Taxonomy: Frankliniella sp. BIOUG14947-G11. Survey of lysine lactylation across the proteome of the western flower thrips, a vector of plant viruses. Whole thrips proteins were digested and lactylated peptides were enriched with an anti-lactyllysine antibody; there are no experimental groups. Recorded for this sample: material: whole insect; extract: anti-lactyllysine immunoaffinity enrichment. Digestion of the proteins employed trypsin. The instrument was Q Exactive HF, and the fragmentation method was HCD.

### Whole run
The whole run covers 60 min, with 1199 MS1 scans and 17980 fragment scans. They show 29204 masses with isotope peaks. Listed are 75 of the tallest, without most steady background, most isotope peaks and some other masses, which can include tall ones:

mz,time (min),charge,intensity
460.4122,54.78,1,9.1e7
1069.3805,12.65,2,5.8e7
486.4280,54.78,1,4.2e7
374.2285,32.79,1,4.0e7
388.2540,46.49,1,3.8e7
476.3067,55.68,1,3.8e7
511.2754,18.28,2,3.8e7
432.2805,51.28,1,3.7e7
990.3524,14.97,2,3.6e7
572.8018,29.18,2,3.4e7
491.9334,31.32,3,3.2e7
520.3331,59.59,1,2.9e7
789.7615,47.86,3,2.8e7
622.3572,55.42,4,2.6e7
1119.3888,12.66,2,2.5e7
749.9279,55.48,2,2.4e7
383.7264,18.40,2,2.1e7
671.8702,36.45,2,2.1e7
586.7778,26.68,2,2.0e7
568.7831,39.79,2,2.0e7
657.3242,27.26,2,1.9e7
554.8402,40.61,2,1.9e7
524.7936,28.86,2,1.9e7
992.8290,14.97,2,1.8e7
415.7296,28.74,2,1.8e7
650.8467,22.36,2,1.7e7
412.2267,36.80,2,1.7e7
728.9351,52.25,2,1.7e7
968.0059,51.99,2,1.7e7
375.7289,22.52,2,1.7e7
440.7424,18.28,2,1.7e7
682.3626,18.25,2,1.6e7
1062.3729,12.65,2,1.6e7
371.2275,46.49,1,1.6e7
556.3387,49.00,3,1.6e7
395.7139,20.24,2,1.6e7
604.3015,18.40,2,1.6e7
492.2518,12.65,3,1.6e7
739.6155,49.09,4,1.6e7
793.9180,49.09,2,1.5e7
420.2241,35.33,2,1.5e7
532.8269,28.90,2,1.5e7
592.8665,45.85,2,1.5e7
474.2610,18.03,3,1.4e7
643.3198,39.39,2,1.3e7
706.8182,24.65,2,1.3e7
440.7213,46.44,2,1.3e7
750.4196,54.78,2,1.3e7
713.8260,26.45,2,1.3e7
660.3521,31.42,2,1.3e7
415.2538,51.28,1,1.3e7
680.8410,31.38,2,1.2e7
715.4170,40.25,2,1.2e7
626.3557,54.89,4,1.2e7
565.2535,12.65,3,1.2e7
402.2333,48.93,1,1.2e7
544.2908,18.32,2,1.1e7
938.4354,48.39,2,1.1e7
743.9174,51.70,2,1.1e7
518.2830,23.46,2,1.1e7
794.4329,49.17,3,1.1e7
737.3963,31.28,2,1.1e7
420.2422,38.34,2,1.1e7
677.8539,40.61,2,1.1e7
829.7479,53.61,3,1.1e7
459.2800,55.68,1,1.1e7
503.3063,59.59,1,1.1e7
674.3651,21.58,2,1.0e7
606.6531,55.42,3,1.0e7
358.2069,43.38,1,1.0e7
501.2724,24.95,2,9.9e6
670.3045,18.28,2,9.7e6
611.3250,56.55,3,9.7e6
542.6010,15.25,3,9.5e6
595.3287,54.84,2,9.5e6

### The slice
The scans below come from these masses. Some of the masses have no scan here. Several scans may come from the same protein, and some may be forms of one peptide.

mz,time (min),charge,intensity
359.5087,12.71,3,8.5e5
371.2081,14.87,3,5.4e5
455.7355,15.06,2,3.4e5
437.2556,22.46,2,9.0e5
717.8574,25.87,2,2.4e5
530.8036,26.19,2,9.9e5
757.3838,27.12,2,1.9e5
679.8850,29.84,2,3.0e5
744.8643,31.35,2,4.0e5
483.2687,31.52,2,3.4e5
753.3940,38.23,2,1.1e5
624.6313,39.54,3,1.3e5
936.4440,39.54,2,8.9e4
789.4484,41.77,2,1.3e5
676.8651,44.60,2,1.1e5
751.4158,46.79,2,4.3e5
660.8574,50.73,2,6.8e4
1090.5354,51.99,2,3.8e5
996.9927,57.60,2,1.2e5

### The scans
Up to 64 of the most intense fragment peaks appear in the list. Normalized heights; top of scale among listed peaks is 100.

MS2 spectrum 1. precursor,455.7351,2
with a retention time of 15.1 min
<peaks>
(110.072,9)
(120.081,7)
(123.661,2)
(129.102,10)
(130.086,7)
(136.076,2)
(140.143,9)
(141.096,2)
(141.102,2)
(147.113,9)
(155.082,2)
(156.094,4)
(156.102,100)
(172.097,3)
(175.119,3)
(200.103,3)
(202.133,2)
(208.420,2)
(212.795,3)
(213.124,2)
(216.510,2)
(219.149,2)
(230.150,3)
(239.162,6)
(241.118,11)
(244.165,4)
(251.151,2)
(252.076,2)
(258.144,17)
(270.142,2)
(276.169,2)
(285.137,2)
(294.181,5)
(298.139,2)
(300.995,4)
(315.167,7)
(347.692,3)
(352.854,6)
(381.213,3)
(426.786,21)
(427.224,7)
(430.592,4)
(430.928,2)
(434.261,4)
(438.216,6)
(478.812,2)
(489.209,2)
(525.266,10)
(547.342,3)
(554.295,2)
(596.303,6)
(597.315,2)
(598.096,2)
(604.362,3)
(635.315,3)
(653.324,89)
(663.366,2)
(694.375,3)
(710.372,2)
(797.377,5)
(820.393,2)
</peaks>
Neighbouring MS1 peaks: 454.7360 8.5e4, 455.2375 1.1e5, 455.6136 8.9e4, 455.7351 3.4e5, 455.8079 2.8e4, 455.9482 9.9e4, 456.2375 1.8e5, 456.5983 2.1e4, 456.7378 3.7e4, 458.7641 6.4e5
Assignment: GK[+72.0211]GASGSFK
P(correct): 0.90
Alternatives: none close
Source protein: Histone H1 (KUF71_022571, A0AAE1LCI8, Frankliniella fusca)
Assignments:
- 120.081: immonium F
- 129.102: y_1-H2O
- 130.086: y_1-NH3
- 147.113: y_1
- 230.150: a_2
- 241.118: b_2-NH3
- 258.144: b_2
- 276.169: y_2-H2O
- 294.181: y_2
- 298.139: b_3-NH3
- 315.167: b_3
- 381.213: y_3
- 427.224: y_8++
- 525.266: y_5
- 596.303: y_6
- 635.315: y_7-H2O
- 653.324: y_7

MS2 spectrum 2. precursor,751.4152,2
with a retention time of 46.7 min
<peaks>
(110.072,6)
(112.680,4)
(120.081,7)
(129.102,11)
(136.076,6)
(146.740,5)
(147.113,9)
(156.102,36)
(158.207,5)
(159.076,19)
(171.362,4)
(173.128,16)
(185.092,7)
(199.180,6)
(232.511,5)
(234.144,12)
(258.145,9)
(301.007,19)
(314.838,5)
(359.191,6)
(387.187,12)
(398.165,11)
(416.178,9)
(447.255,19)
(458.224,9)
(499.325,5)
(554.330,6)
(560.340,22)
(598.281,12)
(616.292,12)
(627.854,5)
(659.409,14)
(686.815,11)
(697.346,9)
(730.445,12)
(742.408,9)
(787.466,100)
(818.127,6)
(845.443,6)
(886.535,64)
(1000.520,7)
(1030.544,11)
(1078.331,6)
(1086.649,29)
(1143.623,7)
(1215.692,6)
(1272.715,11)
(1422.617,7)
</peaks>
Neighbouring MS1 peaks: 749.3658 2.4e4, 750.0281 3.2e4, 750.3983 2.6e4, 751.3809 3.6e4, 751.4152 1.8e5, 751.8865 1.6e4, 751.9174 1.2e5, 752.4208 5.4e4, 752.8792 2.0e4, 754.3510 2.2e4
Assignment: SAAGEK[+72.0211]VGAVLGGVSK
P(correct): 0.90
Alternatives: none close
Source protein: Protein DR_1172 (LOC113208825, A0A9C6XBT0, Frankliniella occidentalis)
Assignments:
- 129.102: y_1-H2O
- 147.113: y_1
- 159.076: b_2
- 234.144: y_2
- 387.187: internal GEK[+72.0211]
- 398.165: b_5-H2O
- 416.178: b_5
- 447.255: y_5
- 458.224: internal AGEK[+72.0211]
- 560.340: y_6
- 598.281: b_6-H2O
- 616.292: b_6
- 627.854: y_13-H2O++
- 659.409: y_7
- 697.346: b_7-H2O
- 730.445: y_8
- 742.408: prec-H2O++
- 787.466: y_9
- 886.535: y_10
- 1086.649: y_11
- 1215.692: y_12
- 1272.715: y_13

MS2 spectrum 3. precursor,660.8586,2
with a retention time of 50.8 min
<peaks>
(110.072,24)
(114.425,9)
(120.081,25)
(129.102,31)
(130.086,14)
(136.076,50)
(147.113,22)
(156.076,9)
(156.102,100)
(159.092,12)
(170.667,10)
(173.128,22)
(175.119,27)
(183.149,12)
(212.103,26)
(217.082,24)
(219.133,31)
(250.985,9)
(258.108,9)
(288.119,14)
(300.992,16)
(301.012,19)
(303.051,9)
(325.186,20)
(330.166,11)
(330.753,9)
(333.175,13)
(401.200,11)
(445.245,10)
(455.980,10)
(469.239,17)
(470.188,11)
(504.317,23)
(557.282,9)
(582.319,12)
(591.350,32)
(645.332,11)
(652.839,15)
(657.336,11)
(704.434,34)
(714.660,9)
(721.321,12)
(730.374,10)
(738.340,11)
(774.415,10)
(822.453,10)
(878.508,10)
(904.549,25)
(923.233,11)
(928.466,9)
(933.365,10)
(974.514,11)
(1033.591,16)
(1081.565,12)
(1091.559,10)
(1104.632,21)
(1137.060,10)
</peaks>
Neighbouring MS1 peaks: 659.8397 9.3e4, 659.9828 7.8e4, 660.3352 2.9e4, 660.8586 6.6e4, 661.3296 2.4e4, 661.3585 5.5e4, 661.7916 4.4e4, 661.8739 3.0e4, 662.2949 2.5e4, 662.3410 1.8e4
Assignment: TDAEK[+72.0211]LSPFIK
P(correct): 0.90
Alternatives: none close
Source protein: Histone H1 (KUF71_022571, A0AAE1LCI8, Frankliniella fusca)
Assignments:
- 120.081: immonium F
- 129.102: y_1-H2O
- 130.086: y_1-NH3
- 147.113: y_1
- 217.082: b_2
- 288.119: b_3
- 401.200: internal AEK[+72.0211]
- 445.245: internal LSPF
- 504.317: y_4
- 591.350: y_5
- 704.434: y_6
- 904.549: y_7
- 1033.591: y_8
- 1104.632: y_9

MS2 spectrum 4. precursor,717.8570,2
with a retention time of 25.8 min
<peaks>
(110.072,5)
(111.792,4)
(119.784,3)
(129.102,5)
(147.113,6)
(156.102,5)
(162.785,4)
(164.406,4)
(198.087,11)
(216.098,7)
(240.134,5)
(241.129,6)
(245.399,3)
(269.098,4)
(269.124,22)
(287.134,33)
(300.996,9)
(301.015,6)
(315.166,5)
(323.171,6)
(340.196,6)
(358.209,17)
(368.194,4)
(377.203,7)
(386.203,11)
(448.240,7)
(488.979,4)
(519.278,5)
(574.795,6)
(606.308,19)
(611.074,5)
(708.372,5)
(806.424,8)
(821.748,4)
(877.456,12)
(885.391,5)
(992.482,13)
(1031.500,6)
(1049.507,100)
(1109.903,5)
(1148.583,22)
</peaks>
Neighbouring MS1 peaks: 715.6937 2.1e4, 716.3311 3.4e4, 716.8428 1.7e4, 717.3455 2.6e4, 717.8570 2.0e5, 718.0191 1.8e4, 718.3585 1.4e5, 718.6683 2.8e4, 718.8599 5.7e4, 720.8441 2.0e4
Assignment: AGSAVGDAK[+72.0211]SAATEK
P(correct): 0.90
Alternatives: none close
Source protein: Protein DR_1172 (LOC113208825, A0A9C6XBT0, Frankliniella occidentalis)
Assignments:
- 129.102: y_1-H2O
- 147.113: y_1
- 198.087: b_3-H2O
- 216.098: b_3
- 269.124: b_4-H2O
- 287.134: b_4
- 315.166: internal GSAV
- 358.209: a_5
- 368.194: b_5-H2O
- 377.203: y_3
- 386.203: b_5
- 448.240: y_4
- 519.278: y_5
- 574.795: y_11++
- 606.308: y_6
- 806.424: y_7
- 877.456: y_8
- 992.482: y_9
- 1031.500: y_10-H2O
- 1049.507: y_10
- 1148.583: y_11

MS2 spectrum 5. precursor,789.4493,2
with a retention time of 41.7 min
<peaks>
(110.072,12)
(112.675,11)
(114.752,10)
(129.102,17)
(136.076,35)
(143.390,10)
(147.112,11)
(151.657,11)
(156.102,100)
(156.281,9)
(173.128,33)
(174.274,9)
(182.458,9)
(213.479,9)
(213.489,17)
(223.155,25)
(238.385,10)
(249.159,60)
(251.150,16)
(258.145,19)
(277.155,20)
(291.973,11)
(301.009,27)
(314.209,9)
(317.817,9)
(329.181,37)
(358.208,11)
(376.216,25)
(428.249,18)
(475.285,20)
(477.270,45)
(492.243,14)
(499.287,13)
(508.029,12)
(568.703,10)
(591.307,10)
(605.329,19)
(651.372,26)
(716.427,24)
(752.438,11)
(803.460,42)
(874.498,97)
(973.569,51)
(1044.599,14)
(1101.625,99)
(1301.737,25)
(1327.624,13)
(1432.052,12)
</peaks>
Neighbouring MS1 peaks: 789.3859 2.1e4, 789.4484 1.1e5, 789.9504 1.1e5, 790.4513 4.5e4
Assignment: YIK[+72.0211]GAVASGALVQTK
P(correct): 0.90
Alternatives: none close
Source protein: Histone H1 (KUF71_022571, A0AAE1LCI8, Frankliniella fusca)
Assignments:
- 129.102: y_1-H2O
- 136.076: immonium Y
- 147.112: y_1
- 249.159: a_2
- 258.145: internal K[+72.0211]G
- 277.155: b_2
- 314.209: internal IK[+72.0211]
- 329.181: internal K[+72.0211]GA
- 358.208: y_3-H2O
- 376.216: y_3
- 428.249: internal K[+72.0211]GAV
- 475.285: y_4
- 477.270: b_3
- 605.329: b_5
- 651.372: y_13++
- 716.427: y_7
- 803.460: y_8
- 874.498: y_9
- 973.569: y_10
- 1044.599: y_11
- 1101.625: y_12
- 1301.737: y_13

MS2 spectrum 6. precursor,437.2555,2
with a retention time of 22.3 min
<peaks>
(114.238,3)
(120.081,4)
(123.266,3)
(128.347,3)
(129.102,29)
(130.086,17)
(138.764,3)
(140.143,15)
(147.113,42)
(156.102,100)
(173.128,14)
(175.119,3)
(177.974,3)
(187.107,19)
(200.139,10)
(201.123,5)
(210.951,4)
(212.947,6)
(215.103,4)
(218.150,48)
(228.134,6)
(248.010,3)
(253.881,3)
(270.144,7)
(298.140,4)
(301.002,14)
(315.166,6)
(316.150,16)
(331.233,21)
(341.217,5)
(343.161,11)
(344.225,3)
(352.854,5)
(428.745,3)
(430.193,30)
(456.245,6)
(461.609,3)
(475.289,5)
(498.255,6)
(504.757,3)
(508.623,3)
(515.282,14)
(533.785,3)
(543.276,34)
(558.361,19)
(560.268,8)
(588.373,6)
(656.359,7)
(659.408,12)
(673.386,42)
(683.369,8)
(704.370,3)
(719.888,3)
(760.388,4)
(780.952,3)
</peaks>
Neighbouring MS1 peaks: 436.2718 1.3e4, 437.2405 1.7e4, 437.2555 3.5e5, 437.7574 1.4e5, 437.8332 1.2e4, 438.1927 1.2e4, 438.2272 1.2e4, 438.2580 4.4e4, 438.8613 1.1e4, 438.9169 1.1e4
Assignment: K[+72.0211]DNIIAK
P(correct): 0.90
Alternatives: none close
Source protein: 40S ribosomal protein S21 (LOC113215133, A0A6J1TFI2, Frankliniella occidentalis)
Assignments:
- 129.102: y_1-H2O
- 130.086: y_1-NH3
- 147.113: y_1
- 173.128: a_1
- 200.139: y_2-H2O
- 201.123: y_2-NH3
- 218.150: y_2
- 228.134: internal NI
- 298.140: b_2-H2O
- 316.150: b_2
- 331.233: y_3
- 341.217: internal NII
- 343.161: internal DNI
- 428.745: prec-NH3++
- 430.193: b_3
- 456.245: internal DNII
- 515.282: a_4
- 543.276: b_4
- 558.361: y_5
- 656.359: b_5
- 673.386: y_6

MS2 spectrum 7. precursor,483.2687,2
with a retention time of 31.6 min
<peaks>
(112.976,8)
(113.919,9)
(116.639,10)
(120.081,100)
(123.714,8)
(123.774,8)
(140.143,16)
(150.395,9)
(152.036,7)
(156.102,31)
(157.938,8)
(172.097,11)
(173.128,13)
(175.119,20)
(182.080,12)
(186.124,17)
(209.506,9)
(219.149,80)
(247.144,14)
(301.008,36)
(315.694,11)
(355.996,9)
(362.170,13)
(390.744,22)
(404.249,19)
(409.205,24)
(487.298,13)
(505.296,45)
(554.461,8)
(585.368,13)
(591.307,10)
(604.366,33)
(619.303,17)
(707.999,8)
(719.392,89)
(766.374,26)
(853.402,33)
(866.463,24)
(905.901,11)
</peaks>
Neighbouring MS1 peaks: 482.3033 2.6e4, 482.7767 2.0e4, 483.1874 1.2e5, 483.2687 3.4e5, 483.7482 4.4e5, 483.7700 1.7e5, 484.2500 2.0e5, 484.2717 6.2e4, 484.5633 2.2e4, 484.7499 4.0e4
Assignment: VFDVTK[+72.0211]GK
P(correct): 0.65
Alternatives: VFDVTKGK[+72.0211] (0.20)
Source protein: Membrane-associated progesterone receptor component 1 (LOC113205007, A0A6J1SBZ2, Frankliniella occidentalis)
Assignments for the first candidate:
- 120.081: immonium F
- 186.124: y_2-H2O
- 219.149: a_2
- 247.144: b_2
- 362.170: b_3
- 404.249: y_3
- 505.296: y_4
- 604.366: y_5
- 719.392: y_6
- 866.463: y_7

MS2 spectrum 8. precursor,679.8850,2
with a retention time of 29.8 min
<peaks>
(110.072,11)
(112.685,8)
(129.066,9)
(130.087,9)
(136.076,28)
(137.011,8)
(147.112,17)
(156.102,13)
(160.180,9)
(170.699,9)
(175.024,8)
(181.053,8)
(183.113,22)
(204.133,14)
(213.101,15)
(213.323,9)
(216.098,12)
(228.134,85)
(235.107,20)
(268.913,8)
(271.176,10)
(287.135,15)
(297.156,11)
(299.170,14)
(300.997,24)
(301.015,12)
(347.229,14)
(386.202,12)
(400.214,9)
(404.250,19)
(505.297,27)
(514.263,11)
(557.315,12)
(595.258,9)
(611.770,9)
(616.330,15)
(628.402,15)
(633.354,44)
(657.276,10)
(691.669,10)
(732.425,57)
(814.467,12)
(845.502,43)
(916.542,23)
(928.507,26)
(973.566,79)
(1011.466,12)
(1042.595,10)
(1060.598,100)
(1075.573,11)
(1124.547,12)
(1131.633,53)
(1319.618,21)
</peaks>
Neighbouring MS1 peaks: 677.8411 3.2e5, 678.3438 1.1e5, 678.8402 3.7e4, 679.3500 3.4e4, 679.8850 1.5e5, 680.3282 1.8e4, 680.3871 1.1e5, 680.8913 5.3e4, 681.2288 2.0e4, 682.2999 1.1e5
Assignment: GAVASGALVQTK[+72.0211]GK
P(correct): 0.90
Alternatives: none close
Source protein: Histone H1 (KUF71_022571, A0AAE1LCI8, Frankliniella fusca)
Assignments:
- 129.066: b_2
- 130.087: y_1-NH3
- 147.112: y_1
- 204.133: y_2
- 216.098: internal ASG
- 228.134: b_3
- 271.176: a_4
- 287.135: internal ASGA
- 299.170: b_4
- 386.202: b_5
- 404.250: y_3
- 505.297: y_4
- 514.263: b_7
- 557.315: y_11-H2O++
- 616.330: y_5-NH3
- 633.354: y_5
- 732.425: y_6
- 845.502: y_7
- 916.542: y_8
- 973.566: y_9
- 1042.595: y_10-H2O
- 1060.598: y_10
- 1131.633: y_11

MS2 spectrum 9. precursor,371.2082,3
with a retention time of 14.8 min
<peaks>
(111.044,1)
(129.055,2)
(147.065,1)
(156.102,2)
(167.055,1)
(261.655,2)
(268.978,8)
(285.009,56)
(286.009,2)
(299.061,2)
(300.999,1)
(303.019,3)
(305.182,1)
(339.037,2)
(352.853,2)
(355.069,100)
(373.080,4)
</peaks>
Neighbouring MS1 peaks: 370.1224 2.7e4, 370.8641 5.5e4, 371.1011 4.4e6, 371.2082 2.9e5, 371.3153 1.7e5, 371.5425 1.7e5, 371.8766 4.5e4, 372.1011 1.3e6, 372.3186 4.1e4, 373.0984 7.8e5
Assignment: unknown

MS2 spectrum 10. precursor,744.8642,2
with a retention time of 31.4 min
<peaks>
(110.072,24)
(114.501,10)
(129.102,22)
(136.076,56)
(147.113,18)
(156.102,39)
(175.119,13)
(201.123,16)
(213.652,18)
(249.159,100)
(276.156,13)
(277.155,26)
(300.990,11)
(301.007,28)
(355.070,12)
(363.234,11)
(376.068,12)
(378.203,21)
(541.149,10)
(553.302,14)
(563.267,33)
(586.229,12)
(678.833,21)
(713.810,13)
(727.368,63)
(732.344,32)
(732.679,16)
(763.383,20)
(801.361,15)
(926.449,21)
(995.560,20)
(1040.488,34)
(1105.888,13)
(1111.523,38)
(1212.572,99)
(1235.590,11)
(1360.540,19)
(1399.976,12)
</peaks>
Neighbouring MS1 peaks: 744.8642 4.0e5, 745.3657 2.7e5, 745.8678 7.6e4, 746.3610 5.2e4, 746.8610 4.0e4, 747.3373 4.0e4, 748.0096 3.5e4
Assignment: YITANYK[+72.0211]TDAEK
P(correct): 0.90
Alternatives: none close
Source protein: Histone H1 (KUF71_022571, A0AAE1LCI8, Frankliniella fusca)
Assignments:
- 129.102: y_1-H2O
- 136.076: immonium Y
- 147.113: y_1
- 249.159: a_2
- 276.156: y_2
- 277.155: b_2
- 378.203: b_3
- 563.267: y_5
- 763.383: y_6
- 1040.488: y_8
- 1111.523: y_9
- 1212.572: y_10

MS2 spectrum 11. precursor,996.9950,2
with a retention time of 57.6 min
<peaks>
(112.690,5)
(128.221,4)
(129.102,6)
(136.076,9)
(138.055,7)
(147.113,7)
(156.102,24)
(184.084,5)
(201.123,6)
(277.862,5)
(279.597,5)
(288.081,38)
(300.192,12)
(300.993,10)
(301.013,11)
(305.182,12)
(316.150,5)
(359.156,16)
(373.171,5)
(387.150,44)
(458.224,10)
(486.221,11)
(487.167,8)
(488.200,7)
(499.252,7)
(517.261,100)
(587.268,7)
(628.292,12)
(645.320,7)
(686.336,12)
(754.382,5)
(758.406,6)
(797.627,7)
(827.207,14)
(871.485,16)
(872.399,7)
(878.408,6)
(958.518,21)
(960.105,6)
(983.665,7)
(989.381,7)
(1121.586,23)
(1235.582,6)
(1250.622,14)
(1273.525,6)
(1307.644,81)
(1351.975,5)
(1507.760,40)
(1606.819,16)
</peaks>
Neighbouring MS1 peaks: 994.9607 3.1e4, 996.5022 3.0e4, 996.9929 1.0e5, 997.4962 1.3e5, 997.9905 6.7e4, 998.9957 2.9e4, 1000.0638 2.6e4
Assignment: DGDVVK[+72.0211]GEYSLIQPDGTK
P(correct): 0.45
Alternatives: DGDVVK[+72.0211]GEYSLLQPDGTK (0.45)
Source protein: Cuticle protein 8-like (LOC127752072, A0A9C6XBI4, Frankliniella occidentalis)
Assignments for the first candidate:
- 129.102: y_1-H2O
- 136.076: immonium Y
- 147.113: y_1
- 201.123: internal SL
- 288.081: b_3
- 300.192: internal VK[+72.0211]
- 305.182: y_3
- 359.156: a_4
- 387.150: b_4
- 458.224: a_5
- 486.221: b_5
- 499.252: y_5-H2O
- 517.261: y_5
- 628.292: y_6-NH3
- 645.320: y_6
- 686.336: b_6
- 754.382: y_13++
- 758.406: y_7
- 871.485: y_8
- 872.399: b_8
- 958.518: y_9
- 1121.586: y_10
- 1235.582: b_11
- 1250.622: y_11
- 1307.644: y_12
- 1507.760: y_13
- 1606.819: y_14

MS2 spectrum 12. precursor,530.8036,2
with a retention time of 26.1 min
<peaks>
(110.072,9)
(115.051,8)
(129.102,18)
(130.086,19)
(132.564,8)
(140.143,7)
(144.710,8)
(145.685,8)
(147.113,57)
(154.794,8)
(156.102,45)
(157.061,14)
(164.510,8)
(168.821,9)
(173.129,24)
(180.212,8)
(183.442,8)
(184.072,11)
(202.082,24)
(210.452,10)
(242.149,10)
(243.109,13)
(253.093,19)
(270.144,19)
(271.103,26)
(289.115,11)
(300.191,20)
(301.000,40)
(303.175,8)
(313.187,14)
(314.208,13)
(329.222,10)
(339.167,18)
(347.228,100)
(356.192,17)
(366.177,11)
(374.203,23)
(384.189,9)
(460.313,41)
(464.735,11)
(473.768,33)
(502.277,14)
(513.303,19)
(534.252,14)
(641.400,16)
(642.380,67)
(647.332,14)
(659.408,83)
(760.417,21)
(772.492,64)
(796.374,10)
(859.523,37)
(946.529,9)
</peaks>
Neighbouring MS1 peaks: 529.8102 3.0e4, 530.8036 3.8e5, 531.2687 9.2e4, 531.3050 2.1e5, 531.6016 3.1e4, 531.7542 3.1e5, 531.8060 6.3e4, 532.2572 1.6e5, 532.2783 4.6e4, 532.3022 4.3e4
Assignment: GGSSLQAIK[+72.0211]K
P(correct): 0.90
Alternatives: none close
Source protein: Histone H1 (KUF71_022571, A0AAE1LCI8, Frankliniella fusca)
Assignments:
- 115.051: b_2
- 129.102: y_1-H2O
- 130.086: y_1-NH3
- 147.113: y_1
- 184.072: b_3-H2O
- 202.082: b_3
- 242.149: internal LQ
- 271.103: b_4-H2O
- 289.115: b_4
- 313.187: internal LQA
- 314.208: internal IK[+72.0211]
- 347.228: y_2
- 384.189: b_5-H2O
- 460.313: y_3
- 513.303: internal QAIK[+72.0211]
- 642.380: y_5-NH3
- 659.408: y_5
- 772.492: y_6
- 859.523: y_7

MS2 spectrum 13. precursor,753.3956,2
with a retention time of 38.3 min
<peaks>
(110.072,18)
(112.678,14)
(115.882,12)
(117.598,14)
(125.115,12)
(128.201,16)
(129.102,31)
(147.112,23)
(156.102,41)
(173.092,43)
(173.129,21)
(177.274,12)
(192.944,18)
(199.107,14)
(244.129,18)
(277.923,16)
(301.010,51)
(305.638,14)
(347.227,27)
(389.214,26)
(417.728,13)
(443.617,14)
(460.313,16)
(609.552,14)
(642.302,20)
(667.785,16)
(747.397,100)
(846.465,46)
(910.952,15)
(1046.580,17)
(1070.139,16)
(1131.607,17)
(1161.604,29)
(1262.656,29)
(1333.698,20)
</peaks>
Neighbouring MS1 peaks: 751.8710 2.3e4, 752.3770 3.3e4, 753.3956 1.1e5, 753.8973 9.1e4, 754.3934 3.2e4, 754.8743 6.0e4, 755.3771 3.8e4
Assignment: TAATDK[+72.0211]VSSAIGNAK
P(correct): 0.90
Alternatives: none close
Source protein: Protein DR_1172 (LOC113208825, A0A9C6XBT0, Frankliniella occidentalis)
Assignments:
- 129.102: y_1-H2O
- 147.112: y_1
- 173.092: b_2
- 244.129: b_3
- 389.214: y_4
- 642.302: b_6-H2O
- 747.397: y_8
- 846.465: y_9
- 1046.580: y_10
- 1161.604: y_11
- 1262.656: y_12
- 1333.698: y_13

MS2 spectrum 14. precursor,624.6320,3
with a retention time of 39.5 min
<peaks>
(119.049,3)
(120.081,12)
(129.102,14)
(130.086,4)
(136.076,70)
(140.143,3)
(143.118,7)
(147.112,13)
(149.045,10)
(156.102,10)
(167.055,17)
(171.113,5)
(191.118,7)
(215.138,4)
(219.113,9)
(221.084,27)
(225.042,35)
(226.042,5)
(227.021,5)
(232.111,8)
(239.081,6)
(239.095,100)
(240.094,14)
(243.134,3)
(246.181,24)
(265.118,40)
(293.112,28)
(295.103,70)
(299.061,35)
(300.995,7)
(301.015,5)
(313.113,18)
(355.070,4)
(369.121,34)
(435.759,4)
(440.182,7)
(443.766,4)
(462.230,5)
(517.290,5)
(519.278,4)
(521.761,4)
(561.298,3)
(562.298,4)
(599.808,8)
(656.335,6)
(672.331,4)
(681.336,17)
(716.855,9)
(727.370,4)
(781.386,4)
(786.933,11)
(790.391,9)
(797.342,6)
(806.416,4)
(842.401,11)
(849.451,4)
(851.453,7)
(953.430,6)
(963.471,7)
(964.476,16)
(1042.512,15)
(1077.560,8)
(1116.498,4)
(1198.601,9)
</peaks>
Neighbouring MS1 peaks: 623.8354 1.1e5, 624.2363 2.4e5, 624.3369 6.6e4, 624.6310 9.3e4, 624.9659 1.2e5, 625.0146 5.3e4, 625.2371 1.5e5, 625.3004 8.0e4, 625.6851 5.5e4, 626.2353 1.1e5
Assignment: YEFAYGVK[+72.0211]DAHTGDVK
P(correct): 0.90
Alternatives: none close
Source protein: Cuticle protein 8-like (LOC127752072, A0A9C6XBI4, Frankliniella occidentalis)
Assignments:
- 120.081: immonium F
- 129.102: y_1-H2O
- 130.086: y_1-NH3
- 136.076: immonium Y
- 147.112: y_1
- 246.181: y_2
- 265.118: a_2
- 293.112: b_2
- 440.182: b_3
- 519.278: y_5
- 521.761: y_9++
- 599.808: y_11++
- 656.335: y_6
- 672.331: y_12-H2O++
- 681.336: y_12++
- 716.855: y_13++
- 727.370: y_7
- 781.386: y_14-H2O++
- 790.391: y_14++
- 842.401: y_8
- 1042.512: y_9
- 1198.601: y_11

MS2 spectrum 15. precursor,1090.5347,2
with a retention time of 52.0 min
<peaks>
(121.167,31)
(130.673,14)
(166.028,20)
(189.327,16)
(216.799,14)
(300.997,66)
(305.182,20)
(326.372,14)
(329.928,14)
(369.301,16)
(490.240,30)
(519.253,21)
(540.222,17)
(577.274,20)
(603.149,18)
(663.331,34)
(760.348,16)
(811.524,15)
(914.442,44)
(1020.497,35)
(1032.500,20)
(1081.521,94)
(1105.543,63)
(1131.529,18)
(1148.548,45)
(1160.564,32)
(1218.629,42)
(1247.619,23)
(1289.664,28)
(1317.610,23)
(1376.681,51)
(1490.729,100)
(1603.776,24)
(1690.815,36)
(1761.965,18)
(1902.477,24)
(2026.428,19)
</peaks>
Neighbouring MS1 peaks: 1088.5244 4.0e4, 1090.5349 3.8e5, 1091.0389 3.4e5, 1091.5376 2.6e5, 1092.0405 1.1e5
Assignment: TTATDTVNSALGNAK[+72.0211]SAAESAK
P(correct): 0.40
Alternatives: none close
Source protein: Protein DR_1172 (LOC113208825, A0A9C6XBT0, Frankliniella occidentalis), if the peptide is right
Assignments:
- 305.182: y_3
- 663.331: y_7
- 1081.521: prec-H2O++
- 1105.543: y_11
- 1218.629: y_12
- 1289.664: y_13
- 1317.610: b_14
- 1376.681: y_14
- 1490.729: y_15

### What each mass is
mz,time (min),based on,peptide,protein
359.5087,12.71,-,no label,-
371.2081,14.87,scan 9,no label,-
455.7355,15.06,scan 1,GK[+72.0211]GASGSFK,Histone H1 (A0AAE1LCI8)
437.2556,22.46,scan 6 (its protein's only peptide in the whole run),K[+72.0211]DNIIAK,40S ribosomal protein S21 (A0A6J1TFI2) (rests on one peptide)
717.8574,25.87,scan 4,AGSAVGDAK[+72.0211]SAATEK,Protein DR_1172 (A0A9C6XBT0)
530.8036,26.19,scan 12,GGSSLQAIK[+72.0211]K,Histone H1 (A0AAE1LCI8)
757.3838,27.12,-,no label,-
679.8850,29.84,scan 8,GAVASGALVQTK[+72.0211]GK,Histone H1 (A0AAE1LCI8)
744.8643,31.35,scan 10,YITANYK[+72.0211]TDAEK,Histone H1 (A0AAE1LCI8)
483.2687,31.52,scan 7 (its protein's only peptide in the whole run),VFDVTK[+72.0211]GK (site uncertain),Membrane-associated progesterone receptor component 1 (A0A6J1SBZ2) (rests on one peptide)
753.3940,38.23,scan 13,TAATDK[+72.0211]VSSAIGNAK,Protein DR_1172 (A0A9C6XBT0)
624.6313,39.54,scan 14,YEFAYGVK[+72.0211]DAHTGDVK,Cuticle protein 8-like (A0A9C6XBI4)
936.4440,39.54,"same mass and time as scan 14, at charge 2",YEFAYGVK[+72.0211]DAHTGDVK,Cuticle protein 8-like (A0A9C6XBI4)
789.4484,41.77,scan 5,YIK[+72.0211]GAVASGALVQTK,Histone H1 (A0AAE1LCI8)
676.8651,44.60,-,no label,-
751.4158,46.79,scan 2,SAAGEK[+72.0211]VGAVLGGVSK,Protein DR_1172 (A0A9C6XBT0)
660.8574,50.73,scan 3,TDAEK[+72.0211]LSPFIK,Histone H1 (A0AAE1LCI8)
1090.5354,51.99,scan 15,TTATDTVNSALGNAK[+72.0211]SAAESAK (only a guess),"Protein DR_1172 (A0A9C6XBT0), if the peptide is right"
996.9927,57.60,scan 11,DGDVVK[+72.0211]GEYSLIQPDGTK (I or L uncertain),Cuticle protein 8-like (A0A9C6XBI4)

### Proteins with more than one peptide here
- Scans 1, 3, 5, 8, 10 and 12: 6 peptides of Histone H1 (KUF71_022571, A0AAE1LCI8, Frankliniella fusca). These scans cover residues 51-78 and 80-103 of its 245 residues.
- Scans 2, 4 and 13: 3 peptides of Protein DR_1172 (LOC113208825, A0A9C6XBT0, Frankliniella occidentalis). These scans cover residues 150-164, 188-202 and 408-423 of its 465 residues. Scan 15 may belong here too.
- Scans 11 and 14: 2 peptides of Cuticle protein 8-like (LOC127752072, A0A9C6XBI4, Frankliniella occidentalis). These scans cover residues 91-106 and 113-130 of its 232 residues.